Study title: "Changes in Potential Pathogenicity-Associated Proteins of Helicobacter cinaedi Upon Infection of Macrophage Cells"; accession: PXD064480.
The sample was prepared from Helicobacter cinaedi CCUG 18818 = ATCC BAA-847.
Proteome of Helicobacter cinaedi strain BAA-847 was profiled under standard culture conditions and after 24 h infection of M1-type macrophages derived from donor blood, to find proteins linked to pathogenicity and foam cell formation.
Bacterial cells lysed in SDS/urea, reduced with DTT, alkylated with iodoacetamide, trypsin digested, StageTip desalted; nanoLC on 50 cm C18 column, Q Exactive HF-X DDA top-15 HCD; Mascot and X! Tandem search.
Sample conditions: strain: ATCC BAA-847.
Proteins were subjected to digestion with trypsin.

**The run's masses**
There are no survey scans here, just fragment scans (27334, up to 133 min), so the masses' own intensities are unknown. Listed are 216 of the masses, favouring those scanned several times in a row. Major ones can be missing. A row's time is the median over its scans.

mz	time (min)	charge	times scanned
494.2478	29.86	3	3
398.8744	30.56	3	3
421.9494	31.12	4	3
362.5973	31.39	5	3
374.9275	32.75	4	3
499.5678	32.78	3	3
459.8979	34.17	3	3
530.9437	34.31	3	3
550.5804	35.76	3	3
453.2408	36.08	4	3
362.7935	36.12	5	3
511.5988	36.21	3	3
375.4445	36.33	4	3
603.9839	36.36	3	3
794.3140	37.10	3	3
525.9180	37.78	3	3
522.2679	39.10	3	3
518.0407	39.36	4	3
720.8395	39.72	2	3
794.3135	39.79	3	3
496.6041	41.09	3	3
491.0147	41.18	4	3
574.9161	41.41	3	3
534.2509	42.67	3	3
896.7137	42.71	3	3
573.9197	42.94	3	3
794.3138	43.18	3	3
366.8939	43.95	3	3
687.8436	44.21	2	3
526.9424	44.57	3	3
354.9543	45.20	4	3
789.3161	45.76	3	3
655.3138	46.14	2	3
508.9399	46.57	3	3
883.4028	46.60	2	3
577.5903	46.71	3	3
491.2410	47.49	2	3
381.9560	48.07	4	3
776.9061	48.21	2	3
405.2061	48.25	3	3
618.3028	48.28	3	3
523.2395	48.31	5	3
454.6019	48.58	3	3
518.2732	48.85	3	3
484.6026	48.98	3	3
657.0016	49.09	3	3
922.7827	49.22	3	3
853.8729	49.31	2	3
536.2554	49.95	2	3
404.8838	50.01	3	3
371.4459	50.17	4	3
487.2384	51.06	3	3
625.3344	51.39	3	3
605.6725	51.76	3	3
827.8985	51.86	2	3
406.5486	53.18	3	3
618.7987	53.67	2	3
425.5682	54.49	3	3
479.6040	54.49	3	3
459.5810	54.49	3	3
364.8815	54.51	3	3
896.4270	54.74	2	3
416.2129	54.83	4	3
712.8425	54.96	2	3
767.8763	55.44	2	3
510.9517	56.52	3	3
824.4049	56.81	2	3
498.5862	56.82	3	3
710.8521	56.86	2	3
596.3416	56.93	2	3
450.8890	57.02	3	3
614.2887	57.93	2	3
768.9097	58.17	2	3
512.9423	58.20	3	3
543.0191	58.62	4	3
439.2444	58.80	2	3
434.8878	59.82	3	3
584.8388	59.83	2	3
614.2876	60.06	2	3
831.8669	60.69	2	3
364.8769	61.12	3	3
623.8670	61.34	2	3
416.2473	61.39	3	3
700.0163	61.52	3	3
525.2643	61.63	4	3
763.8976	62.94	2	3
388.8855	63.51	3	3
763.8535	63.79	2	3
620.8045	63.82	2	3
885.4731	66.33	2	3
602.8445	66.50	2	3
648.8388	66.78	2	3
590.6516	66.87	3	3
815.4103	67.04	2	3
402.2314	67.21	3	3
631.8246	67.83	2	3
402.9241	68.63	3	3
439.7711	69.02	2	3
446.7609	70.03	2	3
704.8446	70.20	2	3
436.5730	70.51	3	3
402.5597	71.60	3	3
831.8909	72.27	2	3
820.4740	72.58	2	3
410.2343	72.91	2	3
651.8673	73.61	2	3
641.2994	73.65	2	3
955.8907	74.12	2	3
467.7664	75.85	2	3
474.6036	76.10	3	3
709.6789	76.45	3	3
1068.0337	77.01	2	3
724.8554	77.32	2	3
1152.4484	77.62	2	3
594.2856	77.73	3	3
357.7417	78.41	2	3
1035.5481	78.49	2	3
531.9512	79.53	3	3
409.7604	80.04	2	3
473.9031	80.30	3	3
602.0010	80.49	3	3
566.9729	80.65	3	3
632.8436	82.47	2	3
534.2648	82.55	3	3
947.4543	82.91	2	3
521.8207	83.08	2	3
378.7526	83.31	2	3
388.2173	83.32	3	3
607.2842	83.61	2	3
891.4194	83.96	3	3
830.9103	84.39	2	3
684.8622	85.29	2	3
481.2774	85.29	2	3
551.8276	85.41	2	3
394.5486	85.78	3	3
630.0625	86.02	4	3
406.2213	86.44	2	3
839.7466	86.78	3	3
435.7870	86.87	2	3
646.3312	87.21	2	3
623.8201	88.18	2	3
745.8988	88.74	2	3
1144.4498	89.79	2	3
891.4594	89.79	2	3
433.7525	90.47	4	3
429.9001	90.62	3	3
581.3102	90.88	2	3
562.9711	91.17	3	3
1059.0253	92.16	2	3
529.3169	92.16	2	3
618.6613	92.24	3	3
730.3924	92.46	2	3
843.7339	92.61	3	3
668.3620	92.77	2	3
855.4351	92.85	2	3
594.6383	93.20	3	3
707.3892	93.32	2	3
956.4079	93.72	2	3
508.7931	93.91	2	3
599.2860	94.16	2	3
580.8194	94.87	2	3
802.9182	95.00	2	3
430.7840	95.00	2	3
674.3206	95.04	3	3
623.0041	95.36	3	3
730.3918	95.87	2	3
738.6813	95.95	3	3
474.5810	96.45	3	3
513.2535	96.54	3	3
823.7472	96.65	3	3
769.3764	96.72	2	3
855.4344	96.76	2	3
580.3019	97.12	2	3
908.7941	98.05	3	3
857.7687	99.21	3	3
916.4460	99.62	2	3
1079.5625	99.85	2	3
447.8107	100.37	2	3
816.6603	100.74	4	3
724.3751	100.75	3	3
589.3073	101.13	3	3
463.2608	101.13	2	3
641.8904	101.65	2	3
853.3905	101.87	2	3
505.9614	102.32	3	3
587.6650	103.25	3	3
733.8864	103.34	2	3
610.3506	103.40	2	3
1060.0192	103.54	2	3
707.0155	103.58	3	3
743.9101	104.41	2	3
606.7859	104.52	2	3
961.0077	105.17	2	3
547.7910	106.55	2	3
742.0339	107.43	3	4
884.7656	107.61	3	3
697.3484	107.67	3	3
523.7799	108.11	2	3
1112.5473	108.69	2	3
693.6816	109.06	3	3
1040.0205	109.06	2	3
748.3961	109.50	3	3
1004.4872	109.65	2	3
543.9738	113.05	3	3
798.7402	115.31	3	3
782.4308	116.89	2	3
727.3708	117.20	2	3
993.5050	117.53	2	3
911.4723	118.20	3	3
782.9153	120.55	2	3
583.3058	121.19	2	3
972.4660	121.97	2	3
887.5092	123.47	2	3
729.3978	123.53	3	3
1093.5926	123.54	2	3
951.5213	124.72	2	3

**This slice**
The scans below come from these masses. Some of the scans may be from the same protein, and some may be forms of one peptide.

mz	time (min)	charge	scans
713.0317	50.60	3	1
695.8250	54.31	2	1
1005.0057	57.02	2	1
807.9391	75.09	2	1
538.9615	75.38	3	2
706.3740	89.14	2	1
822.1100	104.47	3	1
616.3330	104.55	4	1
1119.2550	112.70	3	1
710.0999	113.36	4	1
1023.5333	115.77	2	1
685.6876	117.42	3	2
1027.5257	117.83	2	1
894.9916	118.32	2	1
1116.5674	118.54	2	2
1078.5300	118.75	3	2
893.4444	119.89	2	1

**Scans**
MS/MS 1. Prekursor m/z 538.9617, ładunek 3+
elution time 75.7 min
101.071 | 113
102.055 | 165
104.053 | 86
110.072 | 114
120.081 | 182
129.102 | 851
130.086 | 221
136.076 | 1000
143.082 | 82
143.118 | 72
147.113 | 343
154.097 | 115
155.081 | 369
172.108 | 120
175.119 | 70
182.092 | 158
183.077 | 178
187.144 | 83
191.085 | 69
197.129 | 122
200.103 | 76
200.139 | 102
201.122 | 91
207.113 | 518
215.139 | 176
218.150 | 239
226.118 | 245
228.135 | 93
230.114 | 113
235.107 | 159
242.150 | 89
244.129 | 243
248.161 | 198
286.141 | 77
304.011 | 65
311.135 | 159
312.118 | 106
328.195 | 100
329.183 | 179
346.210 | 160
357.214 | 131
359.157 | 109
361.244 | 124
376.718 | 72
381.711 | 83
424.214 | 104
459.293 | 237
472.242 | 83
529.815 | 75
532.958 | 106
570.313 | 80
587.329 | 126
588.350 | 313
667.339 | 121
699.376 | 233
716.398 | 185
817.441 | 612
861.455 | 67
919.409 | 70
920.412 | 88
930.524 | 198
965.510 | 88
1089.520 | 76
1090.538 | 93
Candidate sequences: {"QAEIDKITQEIQAK": "near certain"}
From: Fumarate reductase flavoprotein subunit (frdA, A0AAI8MPC7)
Fragment assignments: 101.071 [a1]; 102.055 [E immonium]; 129.102 [y1-H2O]; 130.086 [y1-NH3]; 147.113 [y1]; 172.108 [a2]; 182.092 [b2-H2O]; 183.077 [b2-NH3]; 200.103 [b2]; 200.139 [y2-H2O]; 201.122 [y2-NH3]; 218.150 [y2]; 311.135 [b3-H2O]; 312.118 [b3-NH3]; 328.195 [y3-H2O]; 329.183 [y3-NH3]; 346.210 [y3]; 357.214 [int. IDK]; 359.157 [int. TQE]; 424.214 [b4-H2O]; 459.293 [y4]; 472.242 [int. ITQE]; 529.815 [y9++]; 532.958 [p-H2O+++]; 587.329 [y10++]; 667.339 [b6-H2O]; 699.376 [b12++]; 716.398 [y6]; 817.441 [y7]; 930.524 [y8]

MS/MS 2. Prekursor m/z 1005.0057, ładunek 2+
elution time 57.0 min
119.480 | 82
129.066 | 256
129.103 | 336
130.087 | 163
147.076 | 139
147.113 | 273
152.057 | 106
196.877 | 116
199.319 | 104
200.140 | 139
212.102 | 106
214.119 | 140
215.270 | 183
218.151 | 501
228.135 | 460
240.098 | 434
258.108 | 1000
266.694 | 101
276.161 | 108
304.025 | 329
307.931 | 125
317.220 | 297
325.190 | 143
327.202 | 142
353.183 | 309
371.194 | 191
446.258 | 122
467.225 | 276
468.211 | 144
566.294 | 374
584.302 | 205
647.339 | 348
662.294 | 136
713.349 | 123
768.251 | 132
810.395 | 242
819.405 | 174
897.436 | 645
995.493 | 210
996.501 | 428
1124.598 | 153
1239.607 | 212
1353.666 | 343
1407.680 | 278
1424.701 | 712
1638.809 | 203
Candidate sequences: {"EQINVANDKVSYSNEVAK with an M+1 precursor": "near certain"}
From: Peptidase, M23 family (HCCG_01168, A0ABN0BAM6)
Fragment assignments: 129.103 [y1-H2O]; 130.087 [y1-NH3]; 147.113 [y1]; 200.140 [y2-H2O]; 214.119 [int. NV]; 218.151 [y2]; 228.135 [int. IN]; 240.098 [b2-H2O]; 258.108 [b2]; 317.220 [y3]; 327.202 [int. INV]; 353.183 [b3-H2O]; 371.194 [b3]; 446.258 [y4]; 467.225 [b4-H2O]; 468.211 [b4-NH3]; 566.294 [b5-H2O]; 584.302 [b5]; 647.339 [y6]; 810.395 [y7]; 819.405 [y15++]; 897.436 [y8]; 995.493 [p-H2O++]; 996.501 [y9]; 1124.598 [y10]; 1239.607 [y11]; 1353.666 [y12]; 1407.680 [y13-NH3]; 1424.701 [y13]

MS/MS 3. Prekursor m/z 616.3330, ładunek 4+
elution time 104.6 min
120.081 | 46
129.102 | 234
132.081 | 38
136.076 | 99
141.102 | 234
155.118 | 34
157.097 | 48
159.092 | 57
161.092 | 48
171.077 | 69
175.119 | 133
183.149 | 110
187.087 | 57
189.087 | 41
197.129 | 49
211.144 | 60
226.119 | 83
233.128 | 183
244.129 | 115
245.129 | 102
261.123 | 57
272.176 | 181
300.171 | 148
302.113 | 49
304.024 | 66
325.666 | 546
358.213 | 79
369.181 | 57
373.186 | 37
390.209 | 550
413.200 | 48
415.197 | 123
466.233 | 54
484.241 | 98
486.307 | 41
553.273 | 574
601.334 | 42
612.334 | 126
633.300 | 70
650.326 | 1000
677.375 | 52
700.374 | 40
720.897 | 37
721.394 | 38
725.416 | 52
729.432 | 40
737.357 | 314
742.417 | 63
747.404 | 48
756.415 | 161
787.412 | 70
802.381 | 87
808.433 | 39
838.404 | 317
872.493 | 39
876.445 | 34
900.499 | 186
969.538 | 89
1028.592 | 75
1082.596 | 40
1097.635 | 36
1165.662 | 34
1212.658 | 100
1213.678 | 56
Candidate sequences: {"LWDKPFIKPLDSAITSPYGSAR": "near certain"}
From: Peptidase, M23 family (HCCG_01168, A0ABN0BAM6)
Fragment assignments: 120.081 [F immonium]; 136.076 [Y immonium]; 159.092 [W immonium]; 161.092 [int. TS-CO]; 171.077 [int. TS-H2O]; 175.119 [y1]; 183.149 [int. PL-CO]; 189.087 [int. TS]; 211.144 [int. PL]; 233.128 [int. PY-CO]; 244.129 [int. DK]; 245.129 [int. PF]; 261.123 [int. PY]; 272.176 [a2]; 300.171 [b2]; 302.113 [int. WD]; 325.666 [y6++]; 358.213 [int. PFI]; 369.181 [y7++]; 373.186 [y4-NH3]; 390.209 [y4]; 413.200 [int. PLDS]; 415.197 [b3]; 484.241 [int. PLDSA]; 486.307 [int. KPFI]; 553.273 [y5]; 633.300 [y6-NH3]; 650.326 [y6]; 677.375 [b11++]; 720.897 [b12++]; 721.394 [b12++ iso1]; 737.357 [y7]; 747.404 [b13-H2O++]; 756.415 [b13++]; 787.412 [b6]; 838.404 [y8]; 900.499 [b7]; 1028.592 [b8]

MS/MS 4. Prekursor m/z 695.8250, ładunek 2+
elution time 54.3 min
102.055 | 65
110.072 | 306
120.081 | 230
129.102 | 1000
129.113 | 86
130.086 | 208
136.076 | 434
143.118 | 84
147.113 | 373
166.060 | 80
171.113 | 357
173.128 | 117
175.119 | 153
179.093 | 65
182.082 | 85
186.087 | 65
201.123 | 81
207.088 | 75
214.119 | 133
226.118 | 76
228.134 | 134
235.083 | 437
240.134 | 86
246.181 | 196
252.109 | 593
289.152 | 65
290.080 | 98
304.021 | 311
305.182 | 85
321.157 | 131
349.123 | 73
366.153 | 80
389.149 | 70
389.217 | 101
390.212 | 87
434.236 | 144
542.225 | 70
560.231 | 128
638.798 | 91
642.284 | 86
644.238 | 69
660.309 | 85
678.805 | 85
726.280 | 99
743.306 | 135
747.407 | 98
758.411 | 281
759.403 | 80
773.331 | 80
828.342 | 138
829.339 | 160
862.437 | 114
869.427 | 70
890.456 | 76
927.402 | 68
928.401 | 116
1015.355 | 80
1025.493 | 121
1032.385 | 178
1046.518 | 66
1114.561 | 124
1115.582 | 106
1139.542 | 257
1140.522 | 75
Candidate sequences: {"NHNYDVC(cam)EIVK": "near certain"}
From: Restriction endonuclease (HCBAA847_0921, A0AAI8QGW4)
Fragment assignments: 102.055 [E immonium]; 110.072 [H immonium]; 129.102 [y1-H2O]; 130.086 [y1-NH3]; 136.076 [Y immonium]; 147.113 [y1]; 235.083 [b2-NH3]; 246.181 [y2]; 252.109 [b2]; 349.123 [b3-NH3]; 366.153 [b3]; 389.149 [int. VC(cam)E]; 638.798 [y10++]; 644.238 [b5]; 726.280 [b6-NH3]; 743.306 [b6]; 747.407 [y6]; 862.437 [y7]; 1015.355 [b8-NH3]; 1025.493 [y8]; 1032.385 [b8]; 1139.542 [y9]

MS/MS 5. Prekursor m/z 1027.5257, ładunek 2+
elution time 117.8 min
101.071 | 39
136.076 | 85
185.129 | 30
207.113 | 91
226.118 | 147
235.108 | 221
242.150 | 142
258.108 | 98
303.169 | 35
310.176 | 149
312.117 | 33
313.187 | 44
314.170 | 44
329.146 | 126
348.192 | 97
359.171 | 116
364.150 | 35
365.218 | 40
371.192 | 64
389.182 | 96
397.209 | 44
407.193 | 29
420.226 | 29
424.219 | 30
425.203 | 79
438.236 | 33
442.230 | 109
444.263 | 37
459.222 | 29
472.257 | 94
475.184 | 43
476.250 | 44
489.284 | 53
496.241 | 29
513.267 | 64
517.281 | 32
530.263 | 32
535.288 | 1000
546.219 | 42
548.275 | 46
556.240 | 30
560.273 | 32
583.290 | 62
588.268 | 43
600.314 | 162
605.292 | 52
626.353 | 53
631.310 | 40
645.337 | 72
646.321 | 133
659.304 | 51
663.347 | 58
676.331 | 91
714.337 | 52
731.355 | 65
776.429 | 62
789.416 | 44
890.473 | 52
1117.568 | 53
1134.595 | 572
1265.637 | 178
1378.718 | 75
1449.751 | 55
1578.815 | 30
Candidate sequences: {"YALQEALMPFNLQPQYK": "near certain"}
From: Fumarate reductase flavoprotein subunit (frdA, A0AAI8MPC7)
Fragment assignments: 101.071 [Q immonium]; 136.076 [Y immonium]; 185.129 [int. AL]; 207.113 [a2]; 226.118 [int. QP]; 235.108 [b2]; 242.150 [int. LQ]; 258.108 [int. QE]; 310.176 [y2]; 313.187 [int. ALQ]; 314.170 [int. EAL]; 329.146 [int. QEA]; 348.192 [b3]; 359.171 [int. PFN]; 371.192 [int. LQE]; 389.182 [int. PQY]; 420.226 [y3-H2O]; 438.236 [y3]; 442.230 [int. ALQE]; 459.222 [b4-NH3]; 472.257 [int. PFNL]; 476.250 [b4]; 535.288 [y4]; 588.268 [b5-NH3]; 600.314 [int. PFNLQ]; 605.292 [b5]; 646.321 [y5-NH3]; 659.304 [b6-NH3]; 663.347 [y5]; 676.331 [b6]; 776.429 [y6]; 789.416 [b7]; 890.473 [y7]; 1117.568 [y9-NH3]; 1134.595 [y9]; 1265.637 [y10]; 1378.718 [y11]; 1449.751 [y12]

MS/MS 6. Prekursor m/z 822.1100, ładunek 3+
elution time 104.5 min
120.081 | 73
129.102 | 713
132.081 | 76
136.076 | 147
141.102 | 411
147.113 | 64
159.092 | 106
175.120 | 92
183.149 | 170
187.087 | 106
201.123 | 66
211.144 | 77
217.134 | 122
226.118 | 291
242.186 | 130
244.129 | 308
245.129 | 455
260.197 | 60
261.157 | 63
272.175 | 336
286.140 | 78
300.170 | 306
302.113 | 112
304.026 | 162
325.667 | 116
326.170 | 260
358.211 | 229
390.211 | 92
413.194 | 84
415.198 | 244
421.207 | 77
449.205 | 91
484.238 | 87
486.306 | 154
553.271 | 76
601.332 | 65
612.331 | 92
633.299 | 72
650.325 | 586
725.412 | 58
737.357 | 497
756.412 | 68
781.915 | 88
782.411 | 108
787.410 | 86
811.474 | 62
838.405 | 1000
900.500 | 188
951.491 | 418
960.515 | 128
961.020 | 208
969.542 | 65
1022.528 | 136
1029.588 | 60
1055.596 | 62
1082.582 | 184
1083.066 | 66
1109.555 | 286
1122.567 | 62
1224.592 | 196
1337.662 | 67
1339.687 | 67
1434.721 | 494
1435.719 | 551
Candidate sequences: {"LWDKPFIKPLDSAITSPYGSAR with an M+2 precursor": "near certain"}
From: Peptidase, M23 family (HCCG_01168, A0ABN0BAM6)
Fragment assignments: 120.081 [F immonium]; 136.076 [Y immonium]; 159.092 [W immonium]; 175.120 [y1]; 183.149 [int. PL-CO]; 211.144 [int. PL]; 217.134 [int. PF-CO]; 242.186 [int. IK]; 244.129 [int. DK]; 245.129 [int. PF]; 272.175 [a2]; 286.140 [int. TSP]; 300.170 [b2]; 302.113 [int. WD]; 325.667 [y6++]; 326.170 [int. PLD]; 358.211 [int. PFI]; 390.211 [y4]; 415.198 [b3]; 449.205 [int. TSPY]; 484.238 [int. PLDSA]; 486.306 [int. KPFI]; 553.271 [y5]; 633.299 [y6-NH3]; 650.325 [y6]; 737.357 [y7]; 756.412 [b13++]; 781.915 [y15++]; 782.411 [y15++ iso1]; 787.410 [b6]; 838.405 [y8]; 900.500 [b7]; 951.491 [y9]; 960.515 [y18++]; 961.020 [y18++ iso1]; 1022.528 [y10]; 1109.555 [y11]; 1224.592 [y12]; 1337.662 [y13]; 1434.721 [y14]; 1435.719 [y14 iso1]

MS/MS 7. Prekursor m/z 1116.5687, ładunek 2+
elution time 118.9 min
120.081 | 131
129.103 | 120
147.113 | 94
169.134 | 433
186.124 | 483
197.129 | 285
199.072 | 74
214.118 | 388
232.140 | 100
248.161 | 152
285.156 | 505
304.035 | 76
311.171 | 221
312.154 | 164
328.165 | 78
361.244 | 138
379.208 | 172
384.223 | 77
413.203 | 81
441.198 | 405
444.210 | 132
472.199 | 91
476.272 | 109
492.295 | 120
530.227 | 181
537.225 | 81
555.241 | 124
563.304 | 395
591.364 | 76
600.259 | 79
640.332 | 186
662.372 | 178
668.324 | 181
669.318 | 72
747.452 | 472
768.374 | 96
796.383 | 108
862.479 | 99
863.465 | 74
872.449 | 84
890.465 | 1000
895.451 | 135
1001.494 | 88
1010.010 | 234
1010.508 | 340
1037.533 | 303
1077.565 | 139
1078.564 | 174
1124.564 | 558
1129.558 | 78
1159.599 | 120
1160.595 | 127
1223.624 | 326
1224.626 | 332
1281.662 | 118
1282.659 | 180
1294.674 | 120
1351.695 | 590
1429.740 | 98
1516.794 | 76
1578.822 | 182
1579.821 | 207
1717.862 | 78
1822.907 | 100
Candidate sequences: no peptide assigned

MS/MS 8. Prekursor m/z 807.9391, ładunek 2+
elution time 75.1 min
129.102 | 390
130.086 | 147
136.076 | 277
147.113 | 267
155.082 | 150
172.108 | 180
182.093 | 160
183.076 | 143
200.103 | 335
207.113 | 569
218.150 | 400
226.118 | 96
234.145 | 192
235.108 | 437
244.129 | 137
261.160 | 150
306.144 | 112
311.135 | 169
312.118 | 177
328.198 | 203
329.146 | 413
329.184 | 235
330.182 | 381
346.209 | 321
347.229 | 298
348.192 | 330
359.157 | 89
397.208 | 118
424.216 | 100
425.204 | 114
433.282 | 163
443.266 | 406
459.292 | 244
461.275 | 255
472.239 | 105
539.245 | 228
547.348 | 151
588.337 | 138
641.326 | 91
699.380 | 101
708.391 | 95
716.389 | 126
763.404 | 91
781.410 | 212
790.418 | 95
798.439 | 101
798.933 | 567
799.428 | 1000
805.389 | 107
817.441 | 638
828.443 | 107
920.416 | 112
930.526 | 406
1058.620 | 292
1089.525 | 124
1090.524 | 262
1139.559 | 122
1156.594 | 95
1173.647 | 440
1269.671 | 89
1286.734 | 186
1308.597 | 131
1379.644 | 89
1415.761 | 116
Same neutral mass as scan 1, at another charge. Recurring here: that scan's b2, y1, y2, y3, y4, y6, y7 and y8.
Candidate sequences: {"QAEIDKITQEIQAK": "near certain"}
From: Fumarate reductase flavoprotein subunit (frdA, A0AAI8MPC7)
Fragment assignments: 129.102 [y1-H2O]; 130.086 [y1-NH3]; 147.113 [y1]; 172.108 [a2]; 182.093 [b2-H2O]; 183.076 [b2-NH3]; 200.103 [b2]; 218.150 [y2]; 244.129 [int. DK]; 311.135 [b3-H2O]; 312.118 [b3-NH3]; 328.198 [y3-H2O]; 329.146 [b3]; 329.184 [y3-NH3]; 346.209 [y3]; 359.157 [int. TQE]; 424.216 [b4-H2O]; 425.204 [b4-NH3]; 459.292 [y4]; 472.239 [int. ITQE]; 539.245 [b5-H2O]; 588.337 [y5]; 708.391 [y12++]; 716.389 [y6]; 781.410 [b7-NH3]; 798.439 [b7]; 798.933 [p-H2O++]; 799.428 [p-NH3++]; 817.441 [y7]; 930.526 [y8]; 1058.620 [y9]; 1139.559 [b10-NH3]; 1156.594 [b10]; 1173.647 [y10]; 1269.671 [b11]; 1286.734 [y11]

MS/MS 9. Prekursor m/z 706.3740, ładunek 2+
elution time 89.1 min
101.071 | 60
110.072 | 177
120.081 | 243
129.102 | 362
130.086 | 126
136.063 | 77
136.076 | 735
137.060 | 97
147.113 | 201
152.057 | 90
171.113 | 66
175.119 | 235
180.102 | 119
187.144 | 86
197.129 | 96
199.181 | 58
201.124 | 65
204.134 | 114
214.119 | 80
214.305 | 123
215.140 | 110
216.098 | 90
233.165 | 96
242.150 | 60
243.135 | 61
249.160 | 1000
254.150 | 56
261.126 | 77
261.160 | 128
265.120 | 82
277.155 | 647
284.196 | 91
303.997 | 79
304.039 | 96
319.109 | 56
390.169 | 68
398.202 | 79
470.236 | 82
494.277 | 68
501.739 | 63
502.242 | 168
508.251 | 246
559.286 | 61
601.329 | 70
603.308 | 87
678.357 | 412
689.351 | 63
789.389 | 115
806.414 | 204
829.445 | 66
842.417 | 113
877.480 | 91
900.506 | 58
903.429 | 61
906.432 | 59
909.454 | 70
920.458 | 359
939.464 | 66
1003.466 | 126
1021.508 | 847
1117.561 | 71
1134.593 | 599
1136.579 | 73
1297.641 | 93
Candidate sequences: no reliable match

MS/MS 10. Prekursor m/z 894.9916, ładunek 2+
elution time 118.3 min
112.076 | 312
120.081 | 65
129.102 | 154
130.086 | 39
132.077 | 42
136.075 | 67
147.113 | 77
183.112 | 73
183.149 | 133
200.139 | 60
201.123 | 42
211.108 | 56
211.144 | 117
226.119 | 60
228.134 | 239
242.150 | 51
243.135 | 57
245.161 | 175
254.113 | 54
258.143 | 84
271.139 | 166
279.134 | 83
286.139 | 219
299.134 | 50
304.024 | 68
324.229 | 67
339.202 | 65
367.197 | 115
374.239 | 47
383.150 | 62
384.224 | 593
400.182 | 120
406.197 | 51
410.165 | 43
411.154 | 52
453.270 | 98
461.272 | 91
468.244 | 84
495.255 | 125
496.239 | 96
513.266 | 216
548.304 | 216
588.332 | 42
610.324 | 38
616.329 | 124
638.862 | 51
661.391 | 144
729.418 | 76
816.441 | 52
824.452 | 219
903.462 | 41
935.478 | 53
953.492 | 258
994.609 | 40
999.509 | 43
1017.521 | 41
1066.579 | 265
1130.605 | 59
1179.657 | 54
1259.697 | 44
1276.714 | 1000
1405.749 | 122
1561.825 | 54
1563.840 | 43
Candidate sequences: unidentified

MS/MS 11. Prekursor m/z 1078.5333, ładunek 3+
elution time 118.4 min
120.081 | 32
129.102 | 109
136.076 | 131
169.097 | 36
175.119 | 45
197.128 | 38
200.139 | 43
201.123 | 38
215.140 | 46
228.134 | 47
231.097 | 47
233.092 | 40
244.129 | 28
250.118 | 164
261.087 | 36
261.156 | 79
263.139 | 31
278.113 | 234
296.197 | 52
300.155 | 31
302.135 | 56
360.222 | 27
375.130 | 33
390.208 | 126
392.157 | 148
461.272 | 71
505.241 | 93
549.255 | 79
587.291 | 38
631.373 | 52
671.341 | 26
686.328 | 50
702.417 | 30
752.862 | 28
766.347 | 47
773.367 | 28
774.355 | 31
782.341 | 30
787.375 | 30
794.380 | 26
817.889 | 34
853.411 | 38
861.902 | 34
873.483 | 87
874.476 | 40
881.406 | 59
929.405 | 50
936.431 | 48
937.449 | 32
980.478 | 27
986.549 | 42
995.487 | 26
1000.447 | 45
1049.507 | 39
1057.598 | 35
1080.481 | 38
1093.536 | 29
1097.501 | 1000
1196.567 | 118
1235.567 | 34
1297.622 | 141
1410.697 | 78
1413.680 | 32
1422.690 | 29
Candidate sequences: no reliable match

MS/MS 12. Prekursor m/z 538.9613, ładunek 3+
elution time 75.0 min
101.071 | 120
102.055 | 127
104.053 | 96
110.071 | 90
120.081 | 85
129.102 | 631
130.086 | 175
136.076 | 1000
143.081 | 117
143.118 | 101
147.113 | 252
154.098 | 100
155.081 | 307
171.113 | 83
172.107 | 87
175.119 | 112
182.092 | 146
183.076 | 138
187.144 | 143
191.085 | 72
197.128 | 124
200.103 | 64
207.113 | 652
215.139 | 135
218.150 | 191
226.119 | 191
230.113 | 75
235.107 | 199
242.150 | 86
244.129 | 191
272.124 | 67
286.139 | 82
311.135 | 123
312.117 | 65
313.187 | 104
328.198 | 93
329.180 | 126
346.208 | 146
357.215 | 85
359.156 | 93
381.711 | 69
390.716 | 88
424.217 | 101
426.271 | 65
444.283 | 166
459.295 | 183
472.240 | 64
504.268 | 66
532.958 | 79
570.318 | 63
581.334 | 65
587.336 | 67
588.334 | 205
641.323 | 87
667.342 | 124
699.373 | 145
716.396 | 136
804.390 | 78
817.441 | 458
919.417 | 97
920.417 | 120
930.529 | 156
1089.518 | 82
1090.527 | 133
The same precursor as scan 1. The peaks in common include that scan's y1, y2, y3, y4, y6, y7, y8 and y10++.
Candidate sequences: {"QAEIDKITQEIQAK": "near certain"}
From: Fumarate reductase flavoprotein subunit (frdA, A0AAI8MPC7)
Fragment assignments: 101.071 [a1]; 102.055 [E immonium]; 129.102 [y1-H2O]; 130.086 [y1-NH3]; 147.113 [y1]; 172.107 [a2]; 182.092 [b2-H2O]; 183.076 [b2-NH3]; 200.103 [b2]; 218.150 [y2]; 311.135 [b3-H2O]; 312.117 [b3-NH3]; 313.187 [int. IQA]; 328.198 [y3-H2O]; 329.180 [y3-NH3]; 346.208 [y3]; 357.215 [int. IDK]; 359.156 [int. TQE]; 390.716 [b7-H2O++]; 424.217 [b4-H2O]; 459.295 [y4]; 472.240 [int. ITQE]; 532.958 [p-H2O+++]; 570.318 [y5-H2O]; 587.336 [y10++]; 588.334 [y5]; 667.342 [b6-H2O]; 699.373 [b12++]; 716.396 [y6]; 817.441 [y7]; 930.529 [y8]

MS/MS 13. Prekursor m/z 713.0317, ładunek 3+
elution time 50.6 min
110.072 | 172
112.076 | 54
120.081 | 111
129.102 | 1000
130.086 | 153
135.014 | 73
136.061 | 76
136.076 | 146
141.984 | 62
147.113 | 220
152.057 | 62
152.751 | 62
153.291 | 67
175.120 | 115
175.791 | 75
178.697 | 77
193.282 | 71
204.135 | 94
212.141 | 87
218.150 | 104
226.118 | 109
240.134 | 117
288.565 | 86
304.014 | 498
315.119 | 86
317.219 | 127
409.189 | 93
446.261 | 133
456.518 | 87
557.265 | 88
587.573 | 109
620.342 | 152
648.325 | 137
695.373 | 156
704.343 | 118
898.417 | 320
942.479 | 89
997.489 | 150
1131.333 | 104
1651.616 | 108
Candidate sequences: {"KEQINVANDKVSYSN(deam)EVAK": "very likely"}
From: Peptidase, M23 family (HCCG_01168, A0ABN0BAM6)
Fragment assignments: 129.102 [y1-H2O]; 130.086 [y1-NH3]; 136.076 [Y immonium]; 147.113 [y1]; 218.150 [y2]; 240.134 [b2-H2O]; 317.219 [y3]; 446.261 [y4]; 620.342 [b11++]; 648.325 [y6]; 695.373 [b6-NH3]; 704.343 [y13-H2O++]; 898.417 [y8]; 997.489 [y9]

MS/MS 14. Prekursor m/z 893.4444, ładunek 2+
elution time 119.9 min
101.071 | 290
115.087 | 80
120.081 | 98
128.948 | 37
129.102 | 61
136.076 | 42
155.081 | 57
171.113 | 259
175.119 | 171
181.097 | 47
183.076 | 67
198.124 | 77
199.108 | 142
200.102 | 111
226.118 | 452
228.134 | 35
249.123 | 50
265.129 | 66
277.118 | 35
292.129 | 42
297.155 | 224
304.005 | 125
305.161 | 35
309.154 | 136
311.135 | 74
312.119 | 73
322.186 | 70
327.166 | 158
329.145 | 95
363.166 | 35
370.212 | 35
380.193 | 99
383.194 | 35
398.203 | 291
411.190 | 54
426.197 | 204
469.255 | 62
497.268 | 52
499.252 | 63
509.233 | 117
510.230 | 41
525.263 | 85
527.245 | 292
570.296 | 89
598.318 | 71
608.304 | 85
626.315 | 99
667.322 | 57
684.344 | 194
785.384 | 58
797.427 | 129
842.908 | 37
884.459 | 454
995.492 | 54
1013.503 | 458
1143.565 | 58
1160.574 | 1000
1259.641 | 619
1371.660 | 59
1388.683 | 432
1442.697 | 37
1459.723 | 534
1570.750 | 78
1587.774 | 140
Candidate sequences: {"TPQAEVFESINTFFR": "near certain"}
From: Uncharacterized protein (HCBAA847_1788, A0AAI8MNS5)
Fragment assignments: 101.071 [Q immonium]; 120.081 [F immonium]; 171.113 [a2]; 175.119 [y1]; 181.097 [b2-H2O]; 198.124 [int. PQ-CO]; 199.108 [b2]; 200.102 [int. QA]; 226.118 [int. PQ]; 228.134 [int. IN]; 249.123 [int. TF]; 277.118 [int. FE]; 297.155 [int. PQA]; 305.161 [y2-NH3]; 309.154 [b3-H2O]; 311.135 [int. QAE-H2O]; 322.186 [y2]; 327.166 [b3]; 329.145 [int. QAE]; 363.166 [int. NTF]; 380.193 [b4-H2O]; 398.203 [b4]; 426.197 [int. PQAE]; 469.255 [y3]; 499.252 [a5]; 509.233 [b5-H2O]; 510.230 [int. NTFF]; 525.263 [int. PQAEV]; 527.245 [b5]; 570.296 [y4]; 598.318 [a6]; 608.304 [b6-H2O]; 626.315 [b6]; 667.322 [y5-NH3]; 684.344 [y5]; 785.384 [y13-H2O++]; 797.427 [y6]; 842.908 [y14++]; 884.459 [y7]; 995.492 [y8-H2O]; 1013.503 [y8]; 1160.574 [y9]; 1259.641 [y10]; 1371.660 [y11-NH3]; 1388.683 [y11]; 1442.697 [y12-NH3]; 1459.723 [y12]; 1570.750 [y13-NH3]; 1587.774 [y13]

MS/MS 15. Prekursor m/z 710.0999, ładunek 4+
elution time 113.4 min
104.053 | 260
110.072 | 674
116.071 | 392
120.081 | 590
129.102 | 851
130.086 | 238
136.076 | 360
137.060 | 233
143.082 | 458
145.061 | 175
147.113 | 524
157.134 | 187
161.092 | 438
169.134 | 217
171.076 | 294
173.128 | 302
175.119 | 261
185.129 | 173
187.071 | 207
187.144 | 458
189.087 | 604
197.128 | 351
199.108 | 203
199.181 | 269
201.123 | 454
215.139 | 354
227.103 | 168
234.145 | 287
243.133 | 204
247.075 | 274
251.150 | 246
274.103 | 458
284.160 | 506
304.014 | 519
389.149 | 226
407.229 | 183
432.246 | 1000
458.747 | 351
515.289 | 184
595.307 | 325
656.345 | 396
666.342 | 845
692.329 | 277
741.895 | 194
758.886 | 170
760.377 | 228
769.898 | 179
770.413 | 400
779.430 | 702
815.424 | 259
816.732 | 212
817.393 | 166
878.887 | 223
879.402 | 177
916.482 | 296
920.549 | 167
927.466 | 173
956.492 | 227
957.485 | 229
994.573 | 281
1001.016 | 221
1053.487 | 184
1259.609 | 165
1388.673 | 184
Candidate sequences: no confident match

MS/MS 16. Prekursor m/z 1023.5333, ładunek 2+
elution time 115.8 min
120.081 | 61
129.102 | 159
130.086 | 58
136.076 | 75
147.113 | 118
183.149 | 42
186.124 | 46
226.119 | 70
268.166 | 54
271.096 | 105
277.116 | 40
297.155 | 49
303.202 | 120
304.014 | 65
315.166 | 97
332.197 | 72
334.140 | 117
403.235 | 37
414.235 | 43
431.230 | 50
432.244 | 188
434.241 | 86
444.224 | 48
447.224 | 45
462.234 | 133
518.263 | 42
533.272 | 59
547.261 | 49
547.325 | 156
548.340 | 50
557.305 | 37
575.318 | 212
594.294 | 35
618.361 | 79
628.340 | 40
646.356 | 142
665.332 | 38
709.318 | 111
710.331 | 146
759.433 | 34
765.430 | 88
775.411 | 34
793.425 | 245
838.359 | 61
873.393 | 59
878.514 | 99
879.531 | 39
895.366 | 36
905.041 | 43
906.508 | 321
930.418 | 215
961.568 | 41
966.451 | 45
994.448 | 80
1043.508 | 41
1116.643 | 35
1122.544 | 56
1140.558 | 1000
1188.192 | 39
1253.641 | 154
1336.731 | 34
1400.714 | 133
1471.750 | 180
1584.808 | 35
Candidate sequences: {"KGEFIAFIPIGYYDEGVK": "near certain"}
From: Peptidase, M23 family (HCCG_01168, A0ABN0BAM6)
Fragment assignments: 120.081 [F immonium]; 129.102 [y1-H2O]; 130.086 [y1-NH3]; 136.076 [Y immonium]; 147.113 [y1]; 186.124 [b2]; 268.166 [int. PIG]; 277.116 [int. EF]; 297.155 [b3-H2O]; 303.202 [y3]; 315.166 [b3]; 332.197 [int. FIA]; 334.140 [int. GEF]; 414.235 [y4-H2O]; 431.230 [int. PIGY]; 432.244 [y4]; 434.241 [a4]; 444.224 [b4-H2O]; 447.224 [int. GEFI]; 462.234 [b4]; 547.325 [a5]; 557.305 [b5-H2O]; 575.318 [b5]; 594.294 [int. PIGYY]; 618.361 [a6]; 628.340 [b6-H2O]; 646.356 [b6]; 709.318 [int. PIGYYD]; 710.331 [y6]; 765.430 [a7]; 775.411 [b7-H2O]; 793.425 [b7]; 873.393 [y7]; 878.514 [a8]; 906.508 [b8]; 930.418 [y8]; 1043.508 [y9]; 1116.643 [b10]; 1122.544 [y10-H2O]; 1140.558 [y10]; 1253.641 [y11]; 1336.731 [b12]; 1400.714 [y12]; 1471.750 [y13]

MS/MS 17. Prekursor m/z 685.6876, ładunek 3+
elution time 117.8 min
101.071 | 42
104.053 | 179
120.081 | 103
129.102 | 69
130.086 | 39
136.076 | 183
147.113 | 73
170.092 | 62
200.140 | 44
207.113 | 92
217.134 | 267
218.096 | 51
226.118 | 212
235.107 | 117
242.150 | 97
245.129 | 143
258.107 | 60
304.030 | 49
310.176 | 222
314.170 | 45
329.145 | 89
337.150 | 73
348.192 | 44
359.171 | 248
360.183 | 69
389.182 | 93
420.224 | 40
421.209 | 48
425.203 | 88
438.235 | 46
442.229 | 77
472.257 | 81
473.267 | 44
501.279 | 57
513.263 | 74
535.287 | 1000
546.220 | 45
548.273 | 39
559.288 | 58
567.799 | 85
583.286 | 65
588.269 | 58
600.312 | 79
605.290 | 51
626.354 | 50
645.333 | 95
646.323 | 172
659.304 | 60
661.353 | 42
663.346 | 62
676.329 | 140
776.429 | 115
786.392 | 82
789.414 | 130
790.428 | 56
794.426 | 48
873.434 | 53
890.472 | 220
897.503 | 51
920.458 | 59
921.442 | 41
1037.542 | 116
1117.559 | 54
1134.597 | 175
Candidate sequences: {"YALQEALMPFNLQPQYK with an M+1 precursor": "near certain"}
From: Fumarate reductase flavoprotein subunit (frdA, A0AAI8MPC7)
Fragment assignments: 101.071 [Q immonium]; 104.053 [M immonium]; 120.081 [F immonium]; 129.102 [y1-H2O]; 130.086 [y1-NH3]; 136.076 [Y immonium]; 147.113 [y1]; 207.113 [a2]; 217.134 [int. PF-CO]; 226.118 [int. QP]; 235.107 [b2]; 242.150 [int. LQ]; 245.129 [int. PF]; 258.107 [int. QE]; 310.176 [y2]; 314.170 [int. EAL]; 329.145 [int. QEA]; 348.192 [b3]; 359.171 [int. PFN]; 389.182 [int. PQY]; 420.224 [y3-H2O]; 421.209 [y3-NH3]; 438.235 [y3]; 442.229 [int. ALQE]; 472.257 [int. PFNL]; 535.287 [y4]; 559.288 [y9-NH3++]; 567.799 [y9++]; 588.269 [b5-NH3]; 600.312 [int. PFNLQ]; 605.290 [b5]; 646.323 [y5-NH3]; 659.304 [b6-NH3]; 663.346 [y5]; 676.329 [b6]; 776.429 [y6]; 789.414 [b7]; 890.472 [y7]; 920.458 [b8]; 1037.542 [y8]; 1117.559 [y9-NH3]; 1134.597 [y9]

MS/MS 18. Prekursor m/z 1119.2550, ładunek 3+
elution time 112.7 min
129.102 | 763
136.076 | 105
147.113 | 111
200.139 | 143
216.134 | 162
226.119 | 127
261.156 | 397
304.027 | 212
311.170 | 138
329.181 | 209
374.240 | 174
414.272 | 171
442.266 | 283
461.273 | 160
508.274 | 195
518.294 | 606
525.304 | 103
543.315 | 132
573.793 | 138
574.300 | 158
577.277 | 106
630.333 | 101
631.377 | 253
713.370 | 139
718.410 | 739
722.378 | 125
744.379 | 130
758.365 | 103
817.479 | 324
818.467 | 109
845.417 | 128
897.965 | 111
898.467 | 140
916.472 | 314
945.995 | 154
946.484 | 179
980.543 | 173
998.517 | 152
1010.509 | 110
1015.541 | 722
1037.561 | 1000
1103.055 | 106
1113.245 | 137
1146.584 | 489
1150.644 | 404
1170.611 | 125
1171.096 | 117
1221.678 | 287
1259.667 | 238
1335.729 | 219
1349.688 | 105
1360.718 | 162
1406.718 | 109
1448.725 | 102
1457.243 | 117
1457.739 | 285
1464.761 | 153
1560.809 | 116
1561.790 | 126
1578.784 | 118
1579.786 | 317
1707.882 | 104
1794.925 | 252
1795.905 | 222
Candidate sequences: no reliable match

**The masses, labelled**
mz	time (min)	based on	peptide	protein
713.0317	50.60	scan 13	KEQINVANDKVSYSN(deam)EVAK	Peptidase, M23 family (A0ABN0BAM6)
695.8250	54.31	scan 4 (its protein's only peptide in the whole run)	NHNYDVC(cam)EIVK	Restriction endonuclease (A0AAI8QGW4) (rests on one peptide)
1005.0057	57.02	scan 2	EQINVANDKVSYSNEVAK with an M+1 precursor	Peptidase, M23 family (A0ABN0BAM6)
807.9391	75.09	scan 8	QAEIDKITQEIQAK	frdA
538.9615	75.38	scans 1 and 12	QAEIDKITQEIQAK	frdA
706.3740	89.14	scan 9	unknown	-
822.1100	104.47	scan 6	LWDKPFIKPLDSAITSPYGSAR with an M+2 precursor	Peptidase, M23 family (A0ABN0BAM6)
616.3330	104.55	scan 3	LWDKPFIKPLDSAITSPYGSAR	Peptidase, M23 family (A0ABN0BAM6)
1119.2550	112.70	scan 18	unknown	-
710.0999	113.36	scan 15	unknown	-
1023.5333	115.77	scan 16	KGEFIAFIPIGYYDEGVK	Peptidase, M23 family (A0ABN0BAM6)
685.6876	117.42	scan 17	YALQEALMPFNLQPQYK with an M+1 precursor	frdA
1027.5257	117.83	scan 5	YALQEALMPFNLQPQYK	frdA
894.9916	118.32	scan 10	unknown	-
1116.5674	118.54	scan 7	unknown	-
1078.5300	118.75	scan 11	unknown	-
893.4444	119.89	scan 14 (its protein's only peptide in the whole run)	TPQAEVFESINTFFR	Uncharacterized protein (A0AAI8MNS5) (rests on one peptide)

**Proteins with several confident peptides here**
- Scans 1, 5, 8, 12 and 17: 2 peptides of Fumarate reductase flavoprotein subunit (frdA, A0AAI8MPC7). These scans cover residues 615-628 and 633-649 of its 658 residues.
- Scans 2, 3, 6, 13 and 16: 4 peptides of Peptidase, M23 family (HCCG_01168, A0ABN0BAM6). These scans cover residues 71-88, 113-131 and 152-173 of its 287 residues.